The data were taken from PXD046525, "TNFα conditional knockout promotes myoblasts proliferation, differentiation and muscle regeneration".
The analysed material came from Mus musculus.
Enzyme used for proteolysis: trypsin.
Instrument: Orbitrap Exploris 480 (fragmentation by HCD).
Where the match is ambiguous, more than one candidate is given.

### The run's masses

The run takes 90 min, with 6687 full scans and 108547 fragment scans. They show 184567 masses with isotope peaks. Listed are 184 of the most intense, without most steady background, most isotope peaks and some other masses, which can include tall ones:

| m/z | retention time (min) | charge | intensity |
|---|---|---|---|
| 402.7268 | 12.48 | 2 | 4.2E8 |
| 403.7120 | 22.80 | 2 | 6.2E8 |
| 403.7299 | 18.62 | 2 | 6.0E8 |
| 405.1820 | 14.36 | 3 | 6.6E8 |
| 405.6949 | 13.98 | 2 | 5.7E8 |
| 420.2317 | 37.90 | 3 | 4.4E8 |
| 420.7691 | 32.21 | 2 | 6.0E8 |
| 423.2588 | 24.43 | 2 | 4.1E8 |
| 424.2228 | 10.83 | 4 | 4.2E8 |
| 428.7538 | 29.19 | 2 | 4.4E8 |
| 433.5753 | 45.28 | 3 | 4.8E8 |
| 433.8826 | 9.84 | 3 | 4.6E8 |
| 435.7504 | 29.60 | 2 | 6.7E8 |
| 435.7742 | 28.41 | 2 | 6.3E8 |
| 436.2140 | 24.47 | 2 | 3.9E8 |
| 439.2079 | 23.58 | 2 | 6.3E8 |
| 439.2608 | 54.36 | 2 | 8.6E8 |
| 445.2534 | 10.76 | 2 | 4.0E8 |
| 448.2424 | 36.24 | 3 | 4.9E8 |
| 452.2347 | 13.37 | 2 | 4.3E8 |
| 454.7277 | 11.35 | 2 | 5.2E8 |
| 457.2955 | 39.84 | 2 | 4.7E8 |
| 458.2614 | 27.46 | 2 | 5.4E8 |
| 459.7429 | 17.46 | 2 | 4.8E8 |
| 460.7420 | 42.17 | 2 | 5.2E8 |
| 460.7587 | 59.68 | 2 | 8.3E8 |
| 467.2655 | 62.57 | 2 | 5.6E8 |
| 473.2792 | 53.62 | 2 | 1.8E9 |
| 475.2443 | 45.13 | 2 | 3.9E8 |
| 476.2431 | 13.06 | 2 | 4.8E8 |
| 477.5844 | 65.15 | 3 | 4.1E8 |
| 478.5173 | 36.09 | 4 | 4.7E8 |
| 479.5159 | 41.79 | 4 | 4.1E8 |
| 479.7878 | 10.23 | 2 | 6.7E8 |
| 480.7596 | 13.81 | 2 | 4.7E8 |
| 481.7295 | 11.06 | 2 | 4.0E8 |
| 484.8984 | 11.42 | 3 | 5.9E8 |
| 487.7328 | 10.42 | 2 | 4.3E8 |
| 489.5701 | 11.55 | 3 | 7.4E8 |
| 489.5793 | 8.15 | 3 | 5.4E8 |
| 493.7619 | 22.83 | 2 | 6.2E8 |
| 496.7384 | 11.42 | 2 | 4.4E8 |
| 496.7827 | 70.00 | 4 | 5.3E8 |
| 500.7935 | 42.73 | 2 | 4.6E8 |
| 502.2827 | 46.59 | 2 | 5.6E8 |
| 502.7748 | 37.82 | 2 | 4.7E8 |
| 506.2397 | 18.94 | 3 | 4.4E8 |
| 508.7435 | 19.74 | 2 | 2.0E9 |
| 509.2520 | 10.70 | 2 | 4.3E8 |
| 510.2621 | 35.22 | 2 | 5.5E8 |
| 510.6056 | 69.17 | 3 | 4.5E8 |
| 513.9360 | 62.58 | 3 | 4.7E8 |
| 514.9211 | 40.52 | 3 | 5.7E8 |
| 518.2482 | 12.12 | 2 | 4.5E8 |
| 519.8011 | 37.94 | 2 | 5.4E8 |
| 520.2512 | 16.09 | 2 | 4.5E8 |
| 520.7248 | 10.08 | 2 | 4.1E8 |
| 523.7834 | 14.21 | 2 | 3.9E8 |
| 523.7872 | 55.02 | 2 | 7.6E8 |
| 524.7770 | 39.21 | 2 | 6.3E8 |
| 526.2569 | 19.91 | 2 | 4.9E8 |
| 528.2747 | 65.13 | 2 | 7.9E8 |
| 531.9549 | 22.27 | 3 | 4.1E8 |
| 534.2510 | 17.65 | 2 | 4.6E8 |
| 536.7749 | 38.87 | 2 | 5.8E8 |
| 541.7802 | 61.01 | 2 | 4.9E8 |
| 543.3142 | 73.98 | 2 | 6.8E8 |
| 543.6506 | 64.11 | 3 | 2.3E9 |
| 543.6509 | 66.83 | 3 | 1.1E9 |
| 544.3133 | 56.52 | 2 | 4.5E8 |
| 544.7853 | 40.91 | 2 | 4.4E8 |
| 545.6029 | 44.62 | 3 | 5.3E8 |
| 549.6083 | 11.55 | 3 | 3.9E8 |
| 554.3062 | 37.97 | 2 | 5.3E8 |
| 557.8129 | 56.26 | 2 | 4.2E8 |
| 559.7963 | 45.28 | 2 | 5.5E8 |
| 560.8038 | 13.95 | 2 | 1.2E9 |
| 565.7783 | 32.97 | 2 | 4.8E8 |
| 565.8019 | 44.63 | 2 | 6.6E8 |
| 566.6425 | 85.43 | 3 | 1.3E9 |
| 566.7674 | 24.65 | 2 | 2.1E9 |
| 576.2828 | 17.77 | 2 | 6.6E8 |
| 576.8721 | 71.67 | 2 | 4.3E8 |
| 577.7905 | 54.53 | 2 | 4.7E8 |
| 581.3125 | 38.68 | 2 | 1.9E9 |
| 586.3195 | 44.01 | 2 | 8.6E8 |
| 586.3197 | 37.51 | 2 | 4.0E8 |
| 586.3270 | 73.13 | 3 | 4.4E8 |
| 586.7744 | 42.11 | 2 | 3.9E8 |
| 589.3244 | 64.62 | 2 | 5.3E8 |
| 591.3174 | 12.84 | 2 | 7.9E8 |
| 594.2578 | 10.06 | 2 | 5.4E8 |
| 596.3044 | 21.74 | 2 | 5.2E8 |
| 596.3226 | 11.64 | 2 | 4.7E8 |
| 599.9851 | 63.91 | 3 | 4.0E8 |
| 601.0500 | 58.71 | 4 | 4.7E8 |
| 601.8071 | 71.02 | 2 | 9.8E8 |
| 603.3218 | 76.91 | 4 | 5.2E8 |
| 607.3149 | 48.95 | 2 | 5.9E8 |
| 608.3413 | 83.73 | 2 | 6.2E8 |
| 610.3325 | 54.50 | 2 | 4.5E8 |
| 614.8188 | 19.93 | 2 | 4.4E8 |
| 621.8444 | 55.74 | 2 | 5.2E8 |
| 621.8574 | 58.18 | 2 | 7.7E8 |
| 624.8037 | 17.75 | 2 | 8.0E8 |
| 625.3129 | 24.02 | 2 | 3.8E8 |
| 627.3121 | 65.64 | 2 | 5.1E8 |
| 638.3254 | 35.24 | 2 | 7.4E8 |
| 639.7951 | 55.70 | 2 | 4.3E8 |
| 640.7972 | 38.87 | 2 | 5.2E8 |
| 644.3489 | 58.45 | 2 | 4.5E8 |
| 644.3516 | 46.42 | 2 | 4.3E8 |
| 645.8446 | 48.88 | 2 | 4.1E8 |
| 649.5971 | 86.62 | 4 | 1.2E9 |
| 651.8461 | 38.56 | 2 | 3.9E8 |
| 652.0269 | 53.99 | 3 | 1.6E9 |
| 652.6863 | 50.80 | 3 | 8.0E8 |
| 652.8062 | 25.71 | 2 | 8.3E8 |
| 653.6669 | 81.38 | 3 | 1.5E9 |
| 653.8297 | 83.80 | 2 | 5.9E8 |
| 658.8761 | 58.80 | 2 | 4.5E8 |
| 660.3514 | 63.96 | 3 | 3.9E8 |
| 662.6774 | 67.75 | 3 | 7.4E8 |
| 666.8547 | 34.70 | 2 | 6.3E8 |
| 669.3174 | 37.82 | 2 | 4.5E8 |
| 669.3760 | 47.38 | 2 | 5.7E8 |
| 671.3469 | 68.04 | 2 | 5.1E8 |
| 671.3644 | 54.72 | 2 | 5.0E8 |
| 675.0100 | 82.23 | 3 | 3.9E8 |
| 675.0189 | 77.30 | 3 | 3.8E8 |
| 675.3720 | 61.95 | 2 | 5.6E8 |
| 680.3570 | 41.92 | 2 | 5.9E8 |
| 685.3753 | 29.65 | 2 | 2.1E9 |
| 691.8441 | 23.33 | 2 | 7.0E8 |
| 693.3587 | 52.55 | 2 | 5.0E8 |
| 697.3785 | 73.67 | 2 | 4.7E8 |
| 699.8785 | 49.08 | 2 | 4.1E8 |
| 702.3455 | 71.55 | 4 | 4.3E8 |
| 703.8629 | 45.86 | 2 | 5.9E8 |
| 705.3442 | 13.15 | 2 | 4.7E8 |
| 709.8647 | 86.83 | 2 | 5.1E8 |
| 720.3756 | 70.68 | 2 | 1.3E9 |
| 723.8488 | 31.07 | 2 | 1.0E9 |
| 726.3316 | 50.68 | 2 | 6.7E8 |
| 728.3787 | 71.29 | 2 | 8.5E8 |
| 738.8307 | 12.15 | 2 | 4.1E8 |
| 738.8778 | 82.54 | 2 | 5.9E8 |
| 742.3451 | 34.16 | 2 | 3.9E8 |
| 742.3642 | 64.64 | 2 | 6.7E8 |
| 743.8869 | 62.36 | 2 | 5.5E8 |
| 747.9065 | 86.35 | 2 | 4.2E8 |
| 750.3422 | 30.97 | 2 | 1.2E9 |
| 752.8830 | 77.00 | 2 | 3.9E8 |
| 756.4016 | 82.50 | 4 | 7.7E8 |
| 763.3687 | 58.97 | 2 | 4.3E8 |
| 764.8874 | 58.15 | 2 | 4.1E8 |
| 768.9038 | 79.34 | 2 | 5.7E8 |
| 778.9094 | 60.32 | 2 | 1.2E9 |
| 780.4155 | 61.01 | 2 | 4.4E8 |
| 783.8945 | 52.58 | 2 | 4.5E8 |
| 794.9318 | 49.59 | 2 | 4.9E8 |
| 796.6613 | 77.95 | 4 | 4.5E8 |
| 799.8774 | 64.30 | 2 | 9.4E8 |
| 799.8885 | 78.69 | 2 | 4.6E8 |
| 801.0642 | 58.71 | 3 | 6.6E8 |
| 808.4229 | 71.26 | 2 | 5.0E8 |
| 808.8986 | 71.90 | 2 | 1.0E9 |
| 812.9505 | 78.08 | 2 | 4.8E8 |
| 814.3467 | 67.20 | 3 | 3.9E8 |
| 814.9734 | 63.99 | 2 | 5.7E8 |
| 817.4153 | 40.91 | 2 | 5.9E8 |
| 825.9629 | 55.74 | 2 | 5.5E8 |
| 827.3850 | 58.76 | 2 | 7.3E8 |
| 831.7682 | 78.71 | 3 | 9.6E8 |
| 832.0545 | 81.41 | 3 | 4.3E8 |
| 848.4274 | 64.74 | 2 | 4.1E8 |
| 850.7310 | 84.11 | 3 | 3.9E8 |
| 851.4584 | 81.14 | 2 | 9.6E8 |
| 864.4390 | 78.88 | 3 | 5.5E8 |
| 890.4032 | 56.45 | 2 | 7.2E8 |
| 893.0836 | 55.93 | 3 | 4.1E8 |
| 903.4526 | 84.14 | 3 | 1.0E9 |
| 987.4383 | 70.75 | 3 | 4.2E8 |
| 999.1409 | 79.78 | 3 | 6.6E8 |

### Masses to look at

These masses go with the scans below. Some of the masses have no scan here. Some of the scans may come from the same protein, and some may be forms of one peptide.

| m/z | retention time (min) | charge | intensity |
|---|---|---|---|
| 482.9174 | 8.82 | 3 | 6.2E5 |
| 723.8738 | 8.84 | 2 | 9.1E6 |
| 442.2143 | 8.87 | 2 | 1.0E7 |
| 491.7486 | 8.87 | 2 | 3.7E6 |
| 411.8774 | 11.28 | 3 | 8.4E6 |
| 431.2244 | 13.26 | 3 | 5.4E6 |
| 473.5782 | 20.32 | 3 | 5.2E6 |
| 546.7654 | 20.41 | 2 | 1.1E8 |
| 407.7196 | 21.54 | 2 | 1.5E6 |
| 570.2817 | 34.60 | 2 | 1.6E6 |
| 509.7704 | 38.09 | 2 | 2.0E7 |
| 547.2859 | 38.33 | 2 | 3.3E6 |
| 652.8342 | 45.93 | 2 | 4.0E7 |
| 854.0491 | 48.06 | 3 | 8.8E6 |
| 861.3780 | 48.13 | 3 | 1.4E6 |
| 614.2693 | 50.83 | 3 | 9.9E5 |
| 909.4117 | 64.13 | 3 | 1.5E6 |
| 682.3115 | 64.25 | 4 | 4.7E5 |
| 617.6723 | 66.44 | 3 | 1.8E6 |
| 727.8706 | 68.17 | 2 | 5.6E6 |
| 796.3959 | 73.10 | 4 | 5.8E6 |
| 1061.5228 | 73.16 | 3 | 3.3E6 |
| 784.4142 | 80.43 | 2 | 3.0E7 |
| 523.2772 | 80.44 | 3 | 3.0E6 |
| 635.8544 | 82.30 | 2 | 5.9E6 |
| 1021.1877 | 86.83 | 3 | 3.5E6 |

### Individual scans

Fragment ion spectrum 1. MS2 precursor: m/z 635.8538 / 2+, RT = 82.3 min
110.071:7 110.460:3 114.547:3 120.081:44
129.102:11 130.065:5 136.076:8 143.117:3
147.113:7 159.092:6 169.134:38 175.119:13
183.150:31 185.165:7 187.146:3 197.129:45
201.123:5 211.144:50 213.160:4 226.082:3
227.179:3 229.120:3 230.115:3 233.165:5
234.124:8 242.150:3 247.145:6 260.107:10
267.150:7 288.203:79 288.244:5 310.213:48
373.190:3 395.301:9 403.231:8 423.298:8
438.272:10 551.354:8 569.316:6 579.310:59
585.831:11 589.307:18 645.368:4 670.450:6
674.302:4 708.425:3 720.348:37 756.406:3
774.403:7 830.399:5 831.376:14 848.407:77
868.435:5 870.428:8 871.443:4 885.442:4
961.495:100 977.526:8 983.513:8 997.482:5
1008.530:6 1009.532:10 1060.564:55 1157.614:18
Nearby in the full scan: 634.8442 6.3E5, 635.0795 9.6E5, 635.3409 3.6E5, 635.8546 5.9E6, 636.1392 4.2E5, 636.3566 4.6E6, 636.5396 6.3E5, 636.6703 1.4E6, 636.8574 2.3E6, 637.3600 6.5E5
Explained peaks: {"159.092": "Imm-W", "169.134": "int PV-28", "175.119": "y1", "183.150": "a2", "185.165": "int VI-28", "197.129": "int PV", "201.123": "int DL-28", "211.144": "b2", "213.160": "int VI", "229.120": "int DL", "242.150": "int IQ", "260.107": "int QM", "288.203": "y2", "310.213": "b3", "373.190": "int IQM", "395.301": "a4", "403.231": "y3", "423.298": "b4", "438.272": "int PVIQ", "551.354": "b5", "569.316": "int PVIQM", "579.310": "y9^2", "589.307": "y4", "720.348": "y5", "830.399": "y6-18", "831.376": "y6-17", "848.407": "y6", "961.495": "y7", "983.513": "b8", "1060.564": "y8", "1157.614": "y9"}
Best match: LPVIQMWDLR - confident, 99%
From: Protein transport protein Sec31A (Sec31a, Q3UPL0)

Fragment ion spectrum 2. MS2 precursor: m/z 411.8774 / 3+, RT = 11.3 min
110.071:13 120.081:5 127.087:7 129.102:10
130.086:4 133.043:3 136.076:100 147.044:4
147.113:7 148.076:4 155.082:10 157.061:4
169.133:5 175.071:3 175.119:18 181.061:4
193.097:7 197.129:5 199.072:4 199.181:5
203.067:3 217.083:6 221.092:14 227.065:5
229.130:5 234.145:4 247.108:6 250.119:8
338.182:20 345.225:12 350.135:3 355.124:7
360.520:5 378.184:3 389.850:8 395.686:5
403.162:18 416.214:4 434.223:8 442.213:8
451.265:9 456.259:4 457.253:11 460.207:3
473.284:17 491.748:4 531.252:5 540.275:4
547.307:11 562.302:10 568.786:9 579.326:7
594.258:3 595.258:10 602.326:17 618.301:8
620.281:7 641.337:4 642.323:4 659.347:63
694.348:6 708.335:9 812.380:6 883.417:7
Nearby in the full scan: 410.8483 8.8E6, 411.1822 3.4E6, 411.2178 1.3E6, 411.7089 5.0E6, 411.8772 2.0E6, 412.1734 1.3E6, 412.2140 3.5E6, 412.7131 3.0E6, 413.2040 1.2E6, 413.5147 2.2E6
Explained peaks: {"110.071": "Imm-H", "127.087": "a2", "155.082": "b2", "175.119": "y1", "360.520": "y10^3", "378.184": "y6^2", "416.214": "b9^2", "442.213": "y8^2", "491.748": "y9^2", "540.275": "y10^2", "568.786": "y11^2", "618.301": "y5", "812.380": "y7", "883.417": "y8"}
Best match: PGPVAGHSQMPR - confident, 99%
From: Protein transport protein Sec31A (Sec31a, Q3UPL0)

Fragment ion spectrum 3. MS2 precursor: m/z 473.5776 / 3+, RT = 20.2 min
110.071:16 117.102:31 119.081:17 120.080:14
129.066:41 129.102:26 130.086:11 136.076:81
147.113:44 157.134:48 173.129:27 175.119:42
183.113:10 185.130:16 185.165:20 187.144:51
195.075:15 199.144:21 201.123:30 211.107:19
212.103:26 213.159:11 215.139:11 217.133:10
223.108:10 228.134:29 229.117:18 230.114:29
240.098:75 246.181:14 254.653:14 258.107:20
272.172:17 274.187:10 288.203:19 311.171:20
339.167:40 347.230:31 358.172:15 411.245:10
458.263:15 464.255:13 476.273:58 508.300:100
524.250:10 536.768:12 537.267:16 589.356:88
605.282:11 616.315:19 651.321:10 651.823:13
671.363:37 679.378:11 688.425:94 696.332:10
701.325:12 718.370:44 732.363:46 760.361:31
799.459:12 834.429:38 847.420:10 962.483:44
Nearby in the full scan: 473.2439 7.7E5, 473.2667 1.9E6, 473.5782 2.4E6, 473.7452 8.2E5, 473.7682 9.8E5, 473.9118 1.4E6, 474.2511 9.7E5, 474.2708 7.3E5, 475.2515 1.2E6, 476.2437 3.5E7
Explained peaks: {"110.071": "Imm-H", "136.076": "Imm-Y", "175.119": "y1", "211.107": "b2-17", "228.134": "b2", "254.653": "y4^2", "274.187": "y2", "311.171": "b3-18", "358.172": "int QTQ", "411.245": "y3", "508.300": "y4", "537.267": "y8-17^2", "651.321": "y10-18^2", "651.823": "y10-18^2 isotope", "671.363": "y5", "834.429": "y6", "962.483": "y7"}
Best match: VQTQQYYPHVR - confident, 99%
From: a variant or close relative of Protein transport protein Sec31A (Sec31a, Q3UPL0)

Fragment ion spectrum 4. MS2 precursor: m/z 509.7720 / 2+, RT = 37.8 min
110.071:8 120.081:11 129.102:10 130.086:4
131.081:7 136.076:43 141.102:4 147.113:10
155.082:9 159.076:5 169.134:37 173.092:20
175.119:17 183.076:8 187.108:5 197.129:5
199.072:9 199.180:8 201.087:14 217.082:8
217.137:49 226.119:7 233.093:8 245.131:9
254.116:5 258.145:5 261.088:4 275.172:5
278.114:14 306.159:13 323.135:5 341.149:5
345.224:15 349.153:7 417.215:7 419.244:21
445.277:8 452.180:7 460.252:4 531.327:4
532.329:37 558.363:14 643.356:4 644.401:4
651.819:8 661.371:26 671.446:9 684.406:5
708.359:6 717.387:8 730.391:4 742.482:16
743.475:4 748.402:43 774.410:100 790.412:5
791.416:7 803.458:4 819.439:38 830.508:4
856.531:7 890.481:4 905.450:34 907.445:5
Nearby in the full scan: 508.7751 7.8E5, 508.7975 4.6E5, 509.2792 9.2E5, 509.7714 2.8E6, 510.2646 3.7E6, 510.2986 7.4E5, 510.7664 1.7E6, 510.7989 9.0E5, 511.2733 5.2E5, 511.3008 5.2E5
Explained peaks: {"175.119": "y1", "217.137": "a2", "245.131": "b2", "258.145": "int GSI", "345.224": "y3", "460.252": "y4", "717.387": "y7", "774.410": "y8", "905.450": "y9"}
Best match: IMGGSIDGLR - confident, 99%
From: Protein transport protein Sec31A (Sec31a, Q3UPL0)

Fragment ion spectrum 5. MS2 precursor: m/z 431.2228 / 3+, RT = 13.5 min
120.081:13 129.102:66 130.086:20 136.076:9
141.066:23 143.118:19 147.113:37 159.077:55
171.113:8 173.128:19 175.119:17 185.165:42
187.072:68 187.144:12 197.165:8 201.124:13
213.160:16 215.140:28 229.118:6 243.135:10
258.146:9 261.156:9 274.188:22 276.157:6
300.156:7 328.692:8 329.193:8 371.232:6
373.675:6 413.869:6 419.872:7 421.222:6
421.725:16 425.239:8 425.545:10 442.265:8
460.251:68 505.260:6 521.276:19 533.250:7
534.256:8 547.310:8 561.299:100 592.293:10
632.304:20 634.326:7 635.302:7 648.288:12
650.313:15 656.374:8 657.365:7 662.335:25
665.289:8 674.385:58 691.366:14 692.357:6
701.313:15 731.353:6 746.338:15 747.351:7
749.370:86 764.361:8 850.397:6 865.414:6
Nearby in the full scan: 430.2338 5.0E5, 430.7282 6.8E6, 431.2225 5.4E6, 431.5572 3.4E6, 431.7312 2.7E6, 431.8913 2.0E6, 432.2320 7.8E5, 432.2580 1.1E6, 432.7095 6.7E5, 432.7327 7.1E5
Explained peaks: {"120.081": "Imm-F", "129.102": "y1-18", "130.086": "y1-17", "147.113": "y1", "258.146": "y2-18", "276.157": "y2", "371.232": "b3", "373.675": "y6-17^2", "425.239": "b4-17", "425.545": "precursor-17^3", "442.265": "b4", "534.256": "y4-18", "635.302": "y5", "657.365": "b6", "746.338": "y6-17", "850.397": "y7"}
Best match: KIEASQT[Dehydrated]EFEK - doubtful, 30%; or KIEASQTE[Dehydrated]FEK - doubtful, 10%; or other - tentative, 60%
From: Protein transport protein Sec31A (Sec31a, Q3UPL0), if the peptide is right

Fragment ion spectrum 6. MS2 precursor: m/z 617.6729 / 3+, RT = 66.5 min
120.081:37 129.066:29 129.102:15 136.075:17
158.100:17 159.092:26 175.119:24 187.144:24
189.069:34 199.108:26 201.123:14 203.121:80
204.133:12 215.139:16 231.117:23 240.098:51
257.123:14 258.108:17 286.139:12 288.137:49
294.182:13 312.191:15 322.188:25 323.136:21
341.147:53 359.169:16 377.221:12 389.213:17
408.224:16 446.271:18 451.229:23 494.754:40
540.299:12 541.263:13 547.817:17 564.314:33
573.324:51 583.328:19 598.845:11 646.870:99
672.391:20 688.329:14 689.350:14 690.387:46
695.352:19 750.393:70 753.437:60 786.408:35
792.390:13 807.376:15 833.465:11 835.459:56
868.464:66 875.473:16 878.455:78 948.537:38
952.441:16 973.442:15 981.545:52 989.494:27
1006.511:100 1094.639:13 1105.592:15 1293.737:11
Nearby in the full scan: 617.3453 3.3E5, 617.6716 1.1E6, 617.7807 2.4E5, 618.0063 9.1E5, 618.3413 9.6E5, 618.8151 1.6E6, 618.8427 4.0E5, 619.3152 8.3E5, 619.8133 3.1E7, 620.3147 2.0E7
Explained peaks: {"175.119": "y1", "240.098": "b2-18", "258.108": "b2", "286.139": "int SPT", "294.182": "int PTI-18", "312.191": "int PTI", "341.147": "b3-18", "377.221": "y7^2", "446.271": "y4", "540.299": "int PTIIN[Deamidated]", "541.263": "b5-18", "547.817": "y10^2", "583.328": "y5", "646.870": "y12^2", "690.387": "y13^2", "753.437": "y7", "868.464": "y8", "981.545": "y9", "1094.639": "y10"}
Best match: EQTLSPTIIN[Deamidated]GLHSIAR - confident, 99%
From: Protein transport protein Sec31A (Sec31a, Q3UPL0)

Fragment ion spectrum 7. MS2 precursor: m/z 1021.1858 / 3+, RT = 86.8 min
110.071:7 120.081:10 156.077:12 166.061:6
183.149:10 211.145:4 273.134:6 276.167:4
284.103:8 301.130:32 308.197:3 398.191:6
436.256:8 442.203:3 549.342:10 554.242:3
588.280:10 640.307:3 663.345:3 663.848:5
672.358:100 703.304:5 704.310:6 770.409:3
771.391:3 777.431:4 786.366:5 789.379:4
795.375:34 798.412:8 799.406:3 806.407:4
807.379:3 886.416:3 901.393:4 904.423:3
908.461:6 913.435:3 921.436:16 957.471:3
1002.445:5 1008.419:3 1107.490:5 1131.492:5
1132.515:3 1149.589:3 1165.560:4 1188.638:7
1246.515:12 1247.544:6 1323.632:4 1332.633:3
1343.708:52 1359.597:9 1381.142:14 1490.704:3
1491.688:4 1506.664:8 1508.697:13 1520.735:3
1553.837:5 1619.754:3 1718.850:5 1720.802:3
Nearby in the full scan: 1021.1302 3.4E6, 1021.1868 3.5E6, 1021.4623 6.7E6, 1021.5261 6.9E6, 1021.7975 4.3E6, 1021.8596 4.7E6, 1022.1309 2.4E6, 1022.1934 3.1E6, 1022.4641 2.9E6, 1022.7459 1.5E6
Explained peaks: {"110.071": "Imm-H", "120.081": "Imm-F", "156.077": "y1", "183.149": "int PL-28", "211.145": "int PL", "308.197": "int PLP", "398.191": "y7^2", "436.256": "int QPLP", "442.203": "y4", "549.342": "int PPLQI", "588.280": "int PFGTGQ", "640.307": "int PQQSAQ", "663.345": "y12-18^2", "663.848": "y12-17^2", "672.358": "y12^2", "777.431": "y14^2", "789.379": "b8-17", "795.375": "y7", "806.407": "b8", "904.423": "b9-17", "908.461": "y8", "921.436": "b9", "1149.589": "y10", "1165.560": "b11", "1323.632": "b13", "1343.708": "y12", "1490.704": "b15-18", "1491.688": "b15-17", "1508.697": "b15", "1553.837": "y14", "1718.850": "b17"}
Best match: LSSSFGNLDPFGTGQPLPPLQIPQQSAQH - fairly confident, 90%
From: Protein transport protein Sec31A (Sec31a, Q3UPL0)

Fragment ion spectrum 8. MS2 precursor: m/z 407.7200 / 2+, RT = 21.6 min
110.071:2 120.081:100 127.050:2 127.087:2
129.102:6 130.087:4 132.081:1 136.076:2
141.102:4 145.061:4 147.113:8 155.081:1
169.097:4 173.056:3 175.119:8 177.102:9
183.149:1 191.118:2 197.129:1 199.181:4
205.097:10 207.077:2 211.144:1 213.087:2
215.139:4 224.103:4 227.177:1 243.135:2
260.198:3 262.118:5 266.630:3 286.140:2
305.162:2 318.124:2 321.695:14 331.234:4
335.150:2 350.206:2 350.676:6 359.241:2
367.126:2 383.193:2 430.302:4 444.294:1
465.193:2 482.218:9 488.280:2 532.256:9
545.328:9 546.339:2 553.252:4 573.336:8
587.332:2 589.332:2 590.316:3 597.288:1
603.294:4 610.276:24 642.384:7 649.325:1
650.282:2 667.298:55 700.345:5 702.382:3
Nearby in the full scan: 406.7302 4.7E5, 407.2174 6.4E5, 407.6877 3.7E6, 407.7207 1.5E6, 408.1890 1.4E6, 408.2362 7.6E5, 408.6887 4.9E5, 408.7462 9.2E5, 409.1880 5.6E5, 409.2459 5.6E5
Explained peaks: {"129.102": "y1-18", "130.087": "y1-17", "145.061": "a2", "147.113": "y1", "173.056": "b2", "260.198": "y2", "321.695": "y6^2", "331.234": "y3", "350.206": "y7^2", "367.126": "b4-18", "430.302": "y4", "545.328": "y5", "642.384": "y6"}
Best match: DGPDVALK - confident, 99%
From: Protein transport protein Sec31A (Sec31a, Q3UPL0)

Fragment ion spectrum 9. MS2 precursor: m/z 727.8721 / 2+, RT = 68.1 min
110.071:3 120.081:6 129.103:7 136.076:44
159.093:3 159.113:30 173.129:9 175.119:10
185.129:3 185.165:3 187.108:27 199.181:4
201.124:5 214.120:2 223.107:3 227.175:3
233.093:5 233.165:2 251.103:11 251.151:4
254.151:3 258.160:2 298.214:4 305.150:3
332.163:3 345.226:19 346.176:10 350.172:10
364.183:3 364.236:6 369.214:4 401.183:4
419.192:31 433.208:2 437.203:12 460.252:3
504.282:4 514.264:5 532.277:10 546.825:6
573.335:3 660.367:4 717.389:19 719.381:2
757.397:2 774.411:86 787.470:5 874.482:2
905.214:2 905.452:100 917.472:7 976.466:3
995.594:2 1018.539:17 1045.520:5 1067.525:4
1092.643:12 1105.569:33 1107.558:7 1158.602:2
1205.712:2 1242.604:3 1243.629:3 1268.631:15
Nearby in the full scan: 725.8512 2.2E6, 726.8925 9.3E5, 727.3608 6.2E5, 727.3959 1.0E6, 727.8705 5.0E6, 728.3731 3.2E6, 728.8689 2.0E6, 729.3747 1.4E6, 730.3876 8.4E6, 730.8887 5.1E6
Relative to scan 4, the neutral mass is about 436.20 Da heavier. The peaks in common include scan 4's y1, y3, y4, y7, y8 and y9.
Explained peaks: {"136.076": "Imm-Y", "159.113": "a2", "173.129": "int SI-28", "175.119": "y1", "187.108": "b2", "201.124": "int SI", "223.107": "int YS-28", "233.093": "int YS-18", "251.103": "int YS", "332.163": "b3-18", "345.226": "y3", "350.172": "b3", "419.192": "b4-18", "437.203": "b4", "460.252": "y4", "532.277": "b5-18", "573.335": "y5", "660.367": "y6", "717.389": "y7", "774.411": "y8", "905.452": "y9", "1018.539": "y10", "1105.569": "y11", "1268.631": "y12"}
Best match: SVYSIMGGSIDGLR - confident, 99%
From: Protein transport protein Sec31A (Sec31a, Q3UPL0)

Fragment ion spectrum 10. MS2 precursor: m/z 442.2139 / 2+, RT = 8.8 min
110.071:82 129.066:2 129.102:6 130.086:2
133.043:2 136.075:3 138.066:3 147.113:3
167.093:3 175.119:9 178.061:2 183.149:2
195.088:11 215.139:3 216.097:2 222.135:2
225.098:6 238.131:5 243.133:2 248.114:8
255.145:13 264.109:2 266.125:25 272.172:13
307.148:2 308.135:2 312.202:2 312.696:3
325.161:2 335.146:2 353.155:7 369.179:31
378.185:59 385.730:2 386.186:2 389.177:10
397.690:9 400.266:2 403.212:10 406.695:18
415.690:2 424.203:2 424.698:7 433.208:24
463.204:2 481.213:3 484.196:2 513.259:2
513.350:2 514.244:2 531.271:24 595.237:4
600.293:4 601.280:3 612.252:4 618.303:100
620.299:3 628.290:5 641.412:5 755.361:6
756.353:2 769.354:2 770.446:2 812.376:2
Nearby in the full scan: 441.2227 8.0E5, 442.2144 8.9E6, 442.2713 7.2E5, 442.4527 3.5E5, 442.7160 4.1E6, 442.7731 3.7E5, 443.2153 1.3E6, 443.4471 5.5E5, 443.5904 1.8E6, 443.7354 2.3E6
Relative to scan 2, the neutral mass is about 350.20 Da lighter. Shared peaks include scan 2's y1, y5, y6^2 and y7.
Explained peaks: {"110.071": "Imm-H", "129.066": "b2", "167.093": "int GH-28", "175.119": "y1", "195.088": "int GH", "216.097": "int SQ", "225.098": "int HS", "238.131": "a3", "248.114": "b3-18", "255.145": "y2-17", "266.125": "b3", "272.172": "y2", "325.161": "a4", "335.146": "b4-18", "353.155": "b4", "369.179": "y6-18^2", "378.185": "y6^2", "386.186": "y3-17", "397.690": "y7-18^2", "403.212": "y3", "406.695": "y7^2", "433.208": "precursor-18^2", "463.204": "b5-18", "481.213": "b5", "484.196": "int HSQM", "513.259": "y4-18", "514.244": "y4-17", "531.271": "y4", "600.293": "y5-18", "601.280": "y5-17", "612.252": "b6", "618.303": "y5", "755.361": "y6", "812.376": "y7"}
Best match: AGHSQMPR - confident, 99%
From: Protein transport protein Sec31A (Sec31a, Q3UPL0)

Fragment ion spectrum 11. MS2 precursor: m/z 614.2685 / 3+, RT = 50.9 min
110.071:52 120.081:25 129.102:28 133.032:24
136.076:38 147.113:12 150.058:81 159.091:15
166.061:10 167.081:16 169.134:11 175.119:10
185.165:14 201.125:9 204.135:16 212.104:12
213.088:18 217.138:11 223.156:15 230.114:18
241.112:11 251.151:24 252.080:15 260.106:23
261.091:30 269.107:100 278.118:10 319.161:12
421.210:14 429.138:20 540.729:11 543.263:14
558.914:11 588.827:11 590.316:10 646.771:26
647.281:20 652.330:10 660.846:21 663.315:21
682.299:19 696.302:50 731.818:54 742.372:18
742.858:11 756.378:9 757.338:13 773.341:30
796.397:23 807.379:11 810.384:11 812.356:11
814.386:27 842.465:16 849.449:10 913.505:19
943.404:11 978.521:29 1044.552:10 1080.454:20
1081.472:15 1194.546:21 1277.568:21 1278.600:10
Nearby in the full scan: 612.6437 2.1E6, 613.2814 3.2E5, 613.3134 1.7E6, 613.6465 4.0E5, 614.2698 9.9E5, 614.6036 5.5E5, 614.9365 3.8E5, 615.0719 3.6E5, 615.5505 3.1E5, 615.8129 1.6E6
Explained peaks: {"110.071": "Imm-H", "150.058": "y1", "159.091": "Imm-W", "212.104": "int TQ-18", "213.088": "int PD", "230.114": "int TQ", "241.112": "a2", "260.106": "y2-18", "261.091": "y2-17", "269.107": "b2", "278.118": "y2", "429.138": "b3", "540.729": "b9^2", "646.771": "b11^2", "663.315": "y12^2", "696.302": "b12^2", "731.818": "b13^2", "773.341": "b14-18^2", "1080.454": "b9"}
Best match: MHC[Carbamidomethyl]SGLAWHPDVATQM - confident, 99%
From: Protein transport protein Sec31A (Sec31a, Q3UPL0)

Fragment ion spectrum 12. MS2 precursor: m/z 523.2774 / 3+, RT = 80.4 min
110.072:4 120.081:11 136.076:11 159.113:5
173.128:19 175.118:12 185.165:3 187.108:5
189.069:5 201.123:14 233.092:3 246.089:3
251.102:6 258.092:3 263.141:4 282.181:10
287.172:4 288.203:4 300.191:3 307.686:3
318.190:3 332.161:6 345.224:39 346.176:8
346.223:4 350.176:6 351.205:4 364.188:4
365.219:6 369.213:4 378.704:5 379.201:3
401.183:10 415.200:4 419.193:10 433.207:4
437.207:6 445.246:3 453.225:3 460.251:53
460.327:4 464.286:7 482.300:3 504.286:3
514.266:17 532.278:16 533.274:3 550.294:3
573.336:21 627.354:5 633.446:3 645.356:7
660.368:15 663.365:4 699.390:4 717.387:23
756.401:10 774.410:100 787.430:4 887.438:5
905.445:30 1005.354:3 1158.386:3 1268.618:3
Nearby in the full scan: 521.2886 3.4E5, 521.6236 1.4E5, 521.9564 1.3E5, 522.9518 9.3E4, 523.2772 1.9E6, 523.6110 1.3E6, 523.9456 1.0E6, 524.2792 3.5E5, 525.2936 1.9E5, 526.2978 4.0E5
Compared with scan 9, the neutral mass is about 113.08 Da heavier. The peaks in common include scan 9's y3, y4, y5, y6, y7, y8, y9 and y12. Shifted by that mass: that scan's b2 to 300.191 (b3 here).
Explained peaks: {"136.076": "Imm-Y", "159.113": "int SV-28", "173.128": "a2", "175.118": "y1", "187.108": "int SV", "189.069": "int MG", "201.123": "b2", "233.092": "int YS-18", "246.089": "int MGG", "251.102": "int YS", "263.141": "int VY", "282.181": "b3-18", "287.172": "y5^2", "288.203": "y2", "300.191": "b3", "332.161": "int SIM", "345.224": "y3", "346.176": "int YSI-18", "364.188": "int YSI", "378.704": "y8-18^2", "445.246": "b4-18", "453.225": "y9^2", "460.251": "y4", "532.278": "b5-18", "573.336": "y5", "645.356": "b6-18", "660.368": "y6", "663.365": "b6", "717.387": "y7", "756.401": "y8-18", "774.410": "y8", "887.438": "y9-18", "905.445": "y9", "1268.618": "y12"}
Best match: ISVYSIMGGSIDGLR - confident, 99%
From: Protein transport protein Sec31A (Sec31a, Q3UPL0)

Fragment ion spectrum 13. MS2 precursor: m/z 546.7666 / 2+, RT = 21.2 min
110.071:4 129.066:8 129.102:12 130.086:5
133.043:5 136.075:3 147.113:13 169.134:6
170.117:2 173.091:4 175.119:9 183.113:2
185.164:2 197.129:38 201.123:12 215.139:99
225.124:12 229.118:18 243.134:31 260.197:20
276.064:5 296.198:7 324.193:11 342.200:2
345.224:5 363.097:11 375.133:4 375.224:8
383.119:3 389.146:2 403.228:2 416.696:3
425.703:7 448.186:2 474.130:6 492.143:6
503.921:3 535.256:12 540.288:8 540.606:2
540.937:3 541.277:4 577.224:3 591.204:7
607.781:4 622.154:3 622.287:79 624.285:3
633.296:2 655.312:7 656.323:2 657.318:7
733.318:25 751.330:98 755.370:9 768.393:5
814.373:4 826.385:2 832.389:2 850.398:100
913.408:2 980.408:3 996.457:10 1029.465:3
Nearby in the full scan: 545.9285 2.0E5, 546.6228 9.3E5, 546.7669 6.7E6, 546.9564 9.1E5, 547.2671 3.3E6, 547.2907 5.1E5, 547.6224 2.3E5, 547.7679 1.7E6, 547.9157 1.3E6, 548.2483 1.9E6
Explained peaks: {"129.102": "y1-18", "130.086": "y1-17", "133.043": "Imm-C(cam)", "147.113": "y1", "201.123": "int VE-28", "215.139": "a2", "225.124": "b2-18", "229.118": "int VE", "243.134": "b2", "260.197": "y2", "276.064": "int C[Carbamidomethyl]D", "324.193": "b3-18", "342.200": "b3", "363.097": "int SC[Carbamidomethyl]D", "375.224": "y3", "389.146": "int C[Carbamidomethyl]DL", "416.696": "y7-18^2", "425.703": "y7^2", "492.143": "int ESC[Carbamidomethyl]D", "535.256": "y4", "622.287": "y5", "733.318": "y6-18", "751.330": "y6", "832.389": "y7-18", "850.398": "y7"}
Best match: EIVESC[Carbamidomethyl]DLK - confident, 99%
From: Protein transport protein Sec31A (Sec31a, Q3UPL0)

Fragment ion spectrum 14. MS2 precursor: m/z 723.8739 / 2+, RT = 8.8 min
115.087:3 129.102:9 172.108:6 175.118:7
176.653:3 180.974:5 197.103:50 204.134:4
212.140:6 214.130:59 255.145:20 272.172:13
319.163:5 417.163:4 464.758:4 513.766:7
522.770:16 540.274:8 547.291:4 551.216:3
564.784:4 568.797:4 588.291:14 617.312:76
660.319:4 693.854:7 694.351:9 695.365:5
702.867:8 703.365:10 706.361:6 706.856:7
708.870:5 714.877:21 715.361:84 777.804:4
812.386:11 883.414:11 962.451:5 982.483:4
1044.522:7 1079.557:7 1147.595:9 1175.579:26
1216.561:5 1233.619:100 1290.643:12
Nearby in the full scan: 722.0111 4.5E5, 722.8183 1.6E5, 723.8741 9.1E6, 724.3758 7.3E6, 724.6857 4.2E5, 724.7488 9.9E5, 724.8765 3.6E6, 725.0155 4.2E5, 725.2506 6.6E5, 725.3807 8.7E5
Compared with scan 2, the neutral mass is about 213.12 Da heavier. Recurring here: scan 2's y1, y7, y8 and y10^2. Shifted by that mass, divided by the ion's charge: that scan's b9^2 to 522.770 (b11^2 here).
Explained peaks: {"175.118": "y1", "197.103": "b2-17", "214.130": "b2", "255.145": "y2-17", "272.172": "y2", "513.766": "b11-18^2", "522.770": "b11^2", "540.274": "y10^2", "547.291": "b6-17", "588.291": "b12^2", "617.312": "y12^2", "695.365": "y13^2", "714.877": "precursor-18^2", "715.361": "precursor-17^2", "812.386": "y7", "883.414": "y8", "982.483": "y9", "1044.522": "b11", "1079.557": "y10", "1175.579": "b12", "1233.619": "y12"}
Best match: GRPGPVAGHSQMPR - confident, 99%
From: Protein transport protein Sec31A (Sec31a, Q3UPL0)

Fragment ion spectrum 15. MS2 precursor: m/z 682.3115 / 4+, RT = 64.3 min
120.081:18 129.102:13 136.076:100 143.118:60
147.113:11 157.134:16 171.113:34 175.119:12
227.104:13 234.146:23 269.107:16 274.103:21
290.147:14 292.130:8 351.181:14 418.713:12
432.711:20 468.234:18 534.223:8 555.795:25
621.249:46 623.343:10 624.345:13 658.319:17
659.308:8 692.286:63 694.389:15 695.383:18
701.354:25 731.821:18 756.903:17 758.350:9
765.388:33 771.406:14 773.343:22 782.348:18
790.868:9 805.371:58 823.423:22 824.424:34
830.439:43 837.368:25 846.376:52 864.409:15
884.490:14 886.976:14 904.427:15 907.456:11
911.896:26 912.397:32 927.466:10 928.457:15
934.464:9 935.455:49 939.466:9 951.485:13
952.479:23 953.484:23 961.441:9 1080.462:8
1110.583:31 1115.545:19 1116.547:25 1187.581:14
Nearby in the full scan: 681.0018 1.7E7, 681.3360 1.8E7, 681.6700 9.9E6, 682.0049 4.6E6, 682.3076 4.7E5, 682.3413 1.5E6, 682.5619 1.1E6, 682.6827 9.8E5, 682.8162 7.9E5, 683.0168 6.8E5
Compared with scan 11, the neutral mass is about 885.43 Da heavier. The peaks in common include that scan's b2, b9 and b13^2.
Explained peaks: {"175.119": "y1", "269.107": "b2", "290.147": "y2", "534.223": "y4", "621.249": "y5", "659.308": "y12-18^2", "692.286": "y6", "731.821": "b13^2", "773.343": "b14-18^2", "782.348": "b14^2", "805.371": "y7", "837.368": "b15-18^2", "846.376": "b15^2", "911.896": "b16^2", "912.397": "b16^2 isotope", "1080.462": "b9"}
Best match: MHC[Carbamidomethyl]SGLAWHPDVATQMVLASEDDR - confident, 99%
From: Protein transport protein Sec31A (Sec31a, Q3UPL0)

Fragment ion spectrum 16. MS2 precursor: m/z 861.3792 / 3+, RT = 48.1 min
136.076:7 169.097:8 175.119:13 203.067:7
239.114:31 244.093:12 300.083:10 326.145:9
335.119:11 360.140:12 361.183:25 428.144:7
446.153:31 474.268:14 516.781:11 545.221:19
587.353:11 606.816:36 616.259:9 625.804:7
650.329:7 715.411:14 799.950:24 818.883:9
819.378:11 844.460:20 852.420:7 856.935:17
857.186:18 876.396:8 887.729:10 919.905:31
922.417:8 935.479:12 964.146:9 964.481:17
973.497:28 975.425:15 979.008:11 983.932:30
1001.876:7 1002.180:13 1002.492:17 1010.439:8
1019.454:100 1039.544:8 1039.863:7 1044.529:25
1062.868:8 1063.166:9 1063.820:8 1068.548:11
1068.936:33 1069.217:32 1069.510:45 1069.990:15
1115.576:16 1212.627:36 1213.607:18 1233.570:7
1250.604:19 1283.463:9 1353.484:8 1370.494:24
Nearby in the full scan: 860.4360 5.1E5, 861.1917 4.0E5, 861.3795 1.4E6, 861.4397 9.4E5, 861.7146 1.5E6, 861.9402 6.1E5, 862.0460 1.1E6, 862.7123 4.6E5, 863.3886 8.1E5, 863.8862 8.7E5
Explained peaks: {"169.097": "int PA", "175.119": "y1", "203.067": "b2", "244.093": "int DQ", "300.083": "b3-18", "361.183": "y3", "428.144": "b4-18", "446.153": "b4", "474.268": "y4", "545.221": "b5", "587.353": "y5", "606.816": "y11^2", "616.259": "b6", "650.329": "y12^2", "715.411": "y6", "818.883": "y15^2", "819.378": "y15^2 isotope", "844.460": "y7", "876.396": "y16^2", "919.905": "y17^2", "973.497": "y8", "975.425": "y18-17^2", "983.932": "y18^2", "1010.439": "y19-18^2", "1019.454": "y19^2", "1044.529": "y9", "1115.576": "y10", "1212.627": "y11", "1283.463": "b12", "1353.484": "b13-17", "1370.494": "b13"}
Best match: DSDQVAQSDGEESPAAEEQLLGER plus a sodium ion in place of a proton (+21.982 Da), site not determined - fairly confident, 90%
From: Protein transport protein Sec31A (Sec31a, Q3UPL0)

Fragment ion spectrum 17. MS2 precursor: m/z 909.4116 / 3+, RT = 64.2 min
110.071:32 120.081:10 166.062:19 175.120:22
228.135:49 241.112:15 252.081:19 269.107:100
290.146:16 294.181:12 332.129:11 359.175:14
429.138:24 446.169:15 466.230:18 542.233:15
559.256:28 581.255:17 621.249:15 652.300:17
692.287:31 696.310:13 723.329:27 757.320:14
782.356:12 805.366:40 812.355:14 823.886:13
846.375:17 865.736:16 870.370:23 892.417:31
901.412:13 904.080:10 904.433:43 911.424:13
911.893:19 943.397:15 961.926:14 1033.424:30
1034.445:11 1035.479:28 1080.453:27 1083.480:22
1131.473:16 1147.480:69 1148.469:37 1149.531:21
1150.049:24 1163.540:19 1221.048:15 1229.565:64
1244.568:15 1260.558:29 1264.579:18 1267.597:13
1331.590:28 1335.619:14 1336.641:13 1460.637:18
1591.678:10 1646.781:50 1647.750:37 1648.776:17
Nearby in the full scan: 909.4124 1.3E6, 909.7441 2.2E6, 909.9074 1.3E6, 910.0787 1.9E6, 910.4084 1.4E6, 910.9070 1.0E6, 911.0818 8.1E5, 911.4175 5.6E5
The same neutral mass as scan 15, in a different charge state and at about the same time. Recurring here: that scan's b14^2, b15^2, b16^2, y1, y2, y5, y6 and y7.
Explained peaks: {"110.071": "Imm-H", "175.120": "y1", "241.112": "a2", "269.107": "b2", "290.146": "y2", "429.138": "b3", "621.249": "y5", "692.287": "y6", "696.310": "b12^2", "757.320": "b7", "782.356": "b14^2", "805.366": "y7", "823.886": "y15^2", "846.375": "b15^2", "865.736": "y23^3", "892.417": "y16^2", "904.433": "y8", "911.893": "b16^2", "943.397": "b8", "1035.479": "y9", "1080.453": "b9", "1149.531": "y21^2", "1163.540": "y10", "1221.048": "y22-17^2", "1229.565": "y22^2", "1264.579": "y11", "1335.619": "y12", "1646.781": "y15"}
Best match: MHC[Carbamidomethyl]SGLAWHPDVATQMVLASEDDR - confident, 99%
From: Protein transport protein Sec31A (Sec31a, Q3UPL0)
Probable second peptide in the scan: LNMEAINYM[Oxidation]AADGDFK (2+), giving b2 228.135, y2 294.181, b3 359.175, y4 466.230, b5 559.256, y5 581.255, y7 723.329, y8 870.370, y9 1033.424, y10 1147.480, y11 1260.558, y12 1331.590, y13 1460.637, y14 1591.678

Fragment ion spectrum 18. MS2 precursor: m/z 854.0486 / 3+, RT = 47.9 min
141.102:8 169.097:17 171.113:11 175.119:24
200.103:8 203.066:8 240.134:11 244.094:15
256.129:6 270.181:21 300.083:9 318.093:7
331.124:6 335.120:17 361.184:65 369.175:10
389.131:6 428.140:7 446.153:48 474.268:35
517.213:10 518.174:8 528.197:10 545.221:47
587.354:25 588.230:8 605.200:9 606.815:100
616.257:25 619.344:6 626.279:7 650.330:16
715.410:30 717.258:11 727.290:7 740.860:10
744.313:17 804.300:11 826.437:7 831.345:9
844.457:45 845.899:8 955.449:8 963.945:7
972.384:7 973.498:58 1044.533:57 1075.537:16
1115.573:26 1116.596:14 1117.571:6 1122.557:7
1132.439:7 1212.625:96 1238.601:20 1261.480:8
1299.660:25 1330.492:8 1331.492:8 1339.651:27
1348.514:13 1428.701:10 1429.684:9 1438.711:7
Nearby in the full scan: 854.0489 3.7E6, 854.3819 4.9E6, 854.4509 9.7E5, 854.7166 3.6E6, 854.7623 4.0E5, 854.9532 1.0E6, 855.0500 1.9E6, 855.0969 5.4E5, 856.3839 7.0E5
Against scan 16, the neutral mass is about 21.99 Da lighter. Shared peaks include scan 16's y6, y7, y8, y9, y10, y11, y11^2 and y12^2. Shifted by that mass: scan 16's b12 to 1261.480, b13 to 1348.514.
Explained peaks: {"141.102": "int PA-28", "169.097": "int PA", "171.113": "int VA", "175.119": "y1", "200.103": "int AQ", "203.066": "b2", "240.134": "int PAA", "244.094": "int DQ", "256.129": "int SPA", "300.083": "b3-18", "318.093": "b3", "331.124": "int SDQ", "361.184": "y3", "369.175": "int PAAE", "389.131": "int SDGE", "428.140": "b4-18", "446.153": "b4", "474.268": "y4", "528.197": "b5-17", "545.221": "b5", "587.354": "y5", "606.815": "y11^2", "616.257": "b6", "626.279": "int PAAEEQ", "650.330": "y12^2", "715.410": "y6", "727.290": "b7-17", "744.313": "b7", "826.437": "y7-18", "831.345": "b8", "844.457": "y7", "963.945": "y18-18^2", "973.498": "y8", "1044.533": "y9", "1115.573": "y10", "1132.439": "b11", "1212.625": "y11", "1261.480": "b12", "1299.660": "y12", "1330.492": "b13-18", "1331.492": "b13-17", "1348.514": "b13", "1428.701": "y13"}
Best match: DSDQVAQSDGEESPAAEEQLLGER - confident, 99%
From: Protein transport protein Sec31A (Sec31a, Q3UPL0)

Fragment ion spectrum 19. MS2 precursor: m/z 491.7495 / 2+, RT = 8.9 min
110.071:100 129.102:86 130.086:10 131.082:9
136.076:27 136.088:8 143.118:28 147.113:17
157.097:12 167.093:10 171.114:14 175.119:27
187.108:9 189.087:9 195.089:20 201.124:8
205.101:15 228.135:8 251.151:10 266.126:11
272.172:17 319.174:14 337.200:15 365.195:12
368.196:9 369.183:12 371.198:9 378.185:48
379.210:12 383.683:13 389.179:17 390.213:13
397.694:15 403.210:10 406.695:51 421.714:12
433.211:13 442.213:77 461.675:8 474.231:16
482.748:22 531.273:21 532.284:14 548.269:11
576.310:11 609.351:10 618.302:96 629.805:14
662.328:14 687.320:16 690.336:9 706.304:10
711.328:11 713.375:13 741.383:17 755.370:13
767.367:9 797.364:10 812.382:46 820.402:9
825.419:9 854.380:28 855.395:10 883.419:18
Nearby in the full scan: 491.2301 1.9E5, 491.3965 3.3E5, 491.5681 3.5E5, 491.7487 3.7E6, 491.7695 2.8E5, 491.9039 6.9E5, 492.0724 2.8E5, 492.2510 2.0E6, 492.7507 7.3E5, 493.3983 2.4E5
Relative to scan 10, this peptide measures about 99.07 Da heavier. The two peak together, so the shorter may have broken off the longer in the ion source. Shared peaks include that scan's y2, y3, y4, y5, y6, y6^2, y7 and y7^2. Shifted by that mass: scan 10's b2 to 228.135 (b3 here), b3 to 365.195 (b4 here), b6 to 711.328 (b7 here).
Explained peaks: {"110.071": "Imm-H", "143.118": "a2", "167.093": "int GH-28", "171.114": "b2", "175.119": "y1", "195.089": "int GH", "228.135": "b3", "266.126": "int AGH", "272.172": "y2", "337.200": "a4", "365.195": "b4", "369.183": "y6-18^2", "378.185": "y6^2", "397.694": "y7-18^2", "403.210": "y3", "406.695": "y7^2", "433.211": "y8-18^2", "442.213": "y8^2", "482.748": "precursor-18^2", "531.273": "y4", "618.302": "y5", "711.328": "b7", "755.370": "y6", "812.382": "y7", "883.419": "y8"}
Best match: VAGHSQMPR - confident, 99%
From: Protein transport protein Sec31A (Sec31a, Q3UPL0)

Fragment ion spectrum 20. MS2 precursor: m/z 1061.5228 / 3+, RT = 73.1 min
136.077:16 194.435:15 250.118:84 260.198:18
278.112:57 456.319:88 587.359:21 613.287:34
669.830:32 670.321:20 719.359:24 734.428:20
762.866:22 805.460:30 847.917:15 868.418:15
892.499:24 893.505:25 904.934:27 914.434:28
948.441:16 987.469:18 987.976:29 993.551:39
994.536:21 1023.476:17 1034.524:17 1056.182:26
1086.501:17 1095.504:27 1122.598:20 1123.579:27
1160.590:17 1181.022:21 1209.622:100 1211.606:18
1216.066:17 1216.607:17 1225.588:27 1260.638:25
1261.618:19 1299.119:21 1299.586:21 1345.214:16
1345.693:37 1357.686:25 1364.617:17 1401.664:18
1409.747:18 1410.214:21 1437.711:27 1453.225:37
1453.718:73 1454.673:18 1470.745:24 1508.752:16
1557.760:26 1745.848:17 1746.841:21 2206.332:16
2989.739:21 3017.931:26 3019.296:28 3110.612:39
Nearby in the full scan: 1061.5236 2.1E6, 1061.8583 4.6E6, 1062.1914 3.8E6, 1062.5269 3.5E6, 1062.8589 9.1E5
Explained peaks: {"136.077": "Imm-Y", "250.118": "a2", "260.198": "y2", "278.112": "b2", "456.319": "y4", "587.359": "y5", "613.287": "b11^2", "669.830": "b12^2", "670.321": "y12-17^2", "719.359": "b13^2", "734.428": "y6", "762.866": "b14^2", "805.460": "y7", "847.917": "b16-18^2", "892.499": "y8", "893.505": "y8 isotope", "904.934": "b17-18^2", "914.434": "y17-17^2", "987.469": "b9", "993.551": "y9", "1086.501": "b20-18^2", "1095.504": "b20^2", "1122.598": "y10", "1181.022": "b22-17^2", "1209.622": "y11", "1216.066": "b23-18^2", "1216.607": "y22^2", "1437.711": "b13", "1453.225": "y27^2", "1453.718": "y13-17", "1470.745": "y13", "1557.760": "y14", "1745.848": "y16", "1746.841": "y16 isotope"}
Best match: NYSEGLSVHTHIVSTSNFSETSAFMPVLK - confident, 99%
From: Protein transport protein Sec31A (Sec31a, Q3UPL0)

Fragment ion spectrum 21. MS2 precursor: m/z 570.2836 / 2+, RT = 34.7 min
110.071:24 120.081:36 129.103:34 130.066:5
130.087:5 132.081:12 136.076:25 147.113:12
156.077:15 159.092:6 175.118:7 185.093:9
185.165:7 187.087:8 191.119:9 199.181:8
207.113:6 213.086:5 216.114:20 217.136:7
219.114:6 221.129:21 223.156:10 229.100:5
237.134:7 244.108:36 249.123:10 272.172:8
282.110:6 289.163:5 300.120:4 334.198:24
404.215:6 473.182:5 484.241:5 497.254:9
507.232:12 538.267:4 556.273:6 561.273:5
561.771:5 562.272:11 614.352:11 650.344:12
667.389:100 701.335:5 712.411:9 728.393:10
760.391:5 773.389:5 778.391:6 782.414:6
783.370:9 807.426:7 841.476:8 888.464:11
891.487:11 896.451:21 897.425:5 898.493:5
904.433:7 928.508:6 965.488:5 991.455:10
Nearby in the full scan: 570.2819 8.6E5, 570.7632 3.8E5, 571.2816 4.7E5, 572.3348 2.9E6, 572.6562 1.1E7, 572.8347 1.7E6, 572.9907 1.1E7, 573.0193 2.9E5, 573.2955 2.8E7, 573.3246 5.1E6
Explained peaks: {"159.092": "Imm-W", "175.118": "y1", "216.114": "a2", "244.108": "b2", "289.163": "y2", "334.198": "y6^2", "473.182": "b4", "561.273": "precursor-18^2", "561.771": "precursor-17^2", "667.389": "y6", "782.414": "y7", "896.451": "y8"}
Best match: GWNDPPALNR - confident, 98%
From: Protein transport protein Sec31A (Sec31a, Q3UPL0)

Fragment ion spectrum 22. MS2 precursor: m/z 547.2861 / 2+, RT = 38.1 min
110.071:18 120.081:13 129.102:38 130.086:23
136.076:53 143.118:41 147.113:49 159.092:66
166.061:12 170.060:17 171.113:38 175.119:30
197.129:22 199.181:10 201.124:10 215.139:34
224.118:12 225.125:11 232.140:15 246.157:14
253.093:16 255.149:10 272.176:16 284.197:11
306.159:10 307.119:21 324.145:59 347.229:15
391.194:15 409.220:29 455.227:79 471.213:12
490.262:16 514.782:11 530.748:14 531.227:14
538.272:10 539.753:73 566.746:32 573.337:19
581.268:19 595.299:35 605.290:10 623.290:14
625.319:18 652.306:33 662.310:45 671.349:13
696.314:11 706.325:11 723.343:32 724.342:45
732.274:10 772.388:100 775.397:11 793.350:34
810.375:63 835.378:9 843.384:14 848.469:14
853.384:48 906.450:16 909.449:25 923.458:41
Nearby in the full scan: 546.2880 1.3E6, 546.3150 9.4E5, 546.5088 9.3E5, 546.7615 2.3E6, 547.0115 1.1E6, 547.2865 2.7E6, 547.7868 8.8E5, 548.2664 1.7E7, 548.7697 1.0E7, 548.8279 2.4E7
Explained peaks: {"120.081": "Imm-F", "143.118": "a2", "171.113": "b2", "175.119": "y1", "232.140": "y2", "284.197": "b3", "581.268": "y5", "652.306": "y6", "723.343": "y7", "793.350": "y8-17", "810.375": "y8", "923.458": "y9"}
Best match: AVLSAASFDGR - confident, 99%
From: Protein transport protein Sec31A (Sec31a, Q3UPL0)

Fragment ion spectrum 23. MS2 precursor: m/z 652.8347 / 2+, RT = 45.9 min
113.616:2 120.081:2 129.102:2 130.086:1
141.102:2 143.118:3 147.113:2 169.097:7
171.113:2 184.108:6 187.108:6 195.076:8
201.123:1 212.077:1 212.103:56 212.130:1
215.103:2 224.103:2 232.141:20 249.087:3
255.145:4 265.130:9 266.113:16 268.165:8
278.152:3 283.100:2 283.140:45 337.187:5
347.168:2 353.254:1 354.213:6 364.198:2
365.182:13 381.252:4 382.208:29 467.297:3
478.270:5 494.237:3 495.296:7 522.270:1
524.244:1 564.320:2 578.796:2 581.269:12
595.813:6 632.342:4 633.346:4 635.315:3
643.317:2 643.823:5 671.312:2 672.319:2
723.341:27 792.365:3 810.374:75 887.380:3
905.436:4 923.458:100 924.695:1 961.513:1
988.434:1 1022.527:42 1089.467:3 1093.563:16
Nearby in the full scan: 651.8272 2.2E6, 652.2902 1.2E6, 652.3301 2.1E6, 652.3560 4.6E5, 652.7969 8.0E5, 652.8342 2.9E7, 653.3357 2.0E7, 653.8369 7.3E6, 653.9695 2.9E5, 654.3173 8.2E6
Relative to scan 22, this peptide measures about 211.10 Da heavier. Recurring here: scan 22's y2, y5, y7, y8 and y9. Moved by the same mass: scan 22's b2 to 382.208 (b4 here), b3 to 495.296 (b5 here).
Explained peaks: {"120.081": "Imm-F", "141.102": "int PA-28", "143.118": "int AV-28", "169.097": "int PA", "171.113": "int AV", "184.108": "a2", "195.076": "b2-17", "201.123": "int LS", "212.103": "b2", "232.141": "y2", "255.145": "a3", "265.130": "b3-18", "266.113": "b3-17", "268.165": "int PAV", "283.140": "b3", "347.168": "y3", "354.213": "a4", "364.198": "b4-18", "365.182": "b4-17", "381.252": "int PAVL", "382.208": "b4", "467.297": "a5", "478.270": "b5-17", "494.237": "y4", "495.296": "b5", "564.320": "b6-18", "581.269": "y5", "595.813": "y12^2", "643.823": "precursor-18^2", "723.341": "y7", "792.365": "y8-18", "810.374": "y8", "923.458": "y9", "1022.527": "y10", "1093.563": "y11"}
Best match: NPAVLSAASFDGR - confident, 99%
From: Protein transport protein Sec31A (Sec31a, Q3UPL0)

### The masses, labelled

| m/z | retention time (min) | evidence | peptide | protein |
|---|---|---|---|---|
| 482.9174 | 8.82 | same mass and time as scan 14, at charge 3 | GRPGPVAGHSQMPR | Sec31a |
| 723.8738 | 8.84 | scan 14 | GRPGPVAGHSQMPR | Sec31a |
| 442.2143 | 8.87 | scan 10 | AGHSQMPR | Sec31a |
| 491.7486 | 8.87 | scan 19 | VAGHSQMPR | Sec31a |
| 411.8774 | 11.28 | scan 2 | PGPVAGHSQMPR | Sec31a |
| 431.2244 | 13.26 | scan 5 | KIEASQT[Dehydrated]EFEK (only a guess) | Sec31a, if the peptide is right |
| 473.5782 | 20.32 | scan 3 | VQTQQYYPHVR | a variant or close relative of Sec31a |
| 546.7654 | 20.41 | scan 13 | EIVESC[Carbamidomethyl]DLK | Sec31a |
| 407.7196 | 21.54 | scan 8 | DGPDVALK | Sec31a |
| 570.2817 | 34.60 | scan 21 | GWNDPPALNR | Sec31a |
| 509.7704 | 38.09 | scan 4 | IMGGSIDGLR | Sec31a |
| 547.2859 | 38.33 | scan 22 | AVLSAASFDGR | Sec31a |
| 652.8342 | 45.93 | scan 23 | NPAVLSAASFDGR | Sec31a |
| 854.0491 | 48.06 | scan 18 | DSDQVAQSDGEESPAAEEQLLGER | Sec31a |
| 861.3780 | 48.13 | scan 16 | DSDQVAQSDGEESPAAEEQLLGER plus a sodium ion in place of a proton (+21.982 Da), site not determined | Sec31a |
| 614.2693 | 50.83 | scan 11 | MHC[Carbamidomethyl]SGLAWHPDVATQM | Sec31a |
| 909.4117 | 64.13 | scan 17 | MHC[Carbamidomethyl]SGLAWHPDVATQMVLASEDDR | Sec31a |
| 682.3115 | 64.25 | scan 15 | MHC[Carbamidomethyl]SGLAWHPDVATQMVLASEDDR | Sec31a |
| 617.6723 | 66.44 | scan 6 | EQTLSPTIIN[Deamidated]GLHSIAR | Sec31a |
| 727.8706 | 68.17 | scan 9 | SVYSIMGGSIDGLR | Sec31a |
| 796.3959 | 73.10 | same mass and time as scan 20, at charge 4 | NYSEGLSVHTHIVSTSNFSETSAFMPVLK | Sec31a |
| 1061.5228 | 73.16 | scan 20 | NYSEGLSVHTHIVSTSNFSETSAFMPVLK | Sec31a |
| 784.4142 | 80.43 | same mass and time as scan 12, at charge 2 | ISVYSIMGGSIDGLR | Sec31a |
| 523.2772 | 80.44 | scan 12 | ISVYSIMGGSIDGLR | Sec31a |
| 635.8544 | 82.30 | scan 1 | LPVIQMWDLR | Sec31a |
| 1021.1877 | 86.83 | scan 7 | LSSSFGNLDPFGTGQPLPPLQIPQQSAQH | Sec31a |

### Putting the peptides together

- Scans 1, 2, 3, 4, 6, 7, 8, 9, 10, 11, 12, 13, 14, 15, 16, 17, 18, 19, 20, 21, 22 and 23: 20 peptides of Protein transport protein Sec31A (Sec31a, Q3UPL0) or of its close relatives. Scan 5 may belong here too.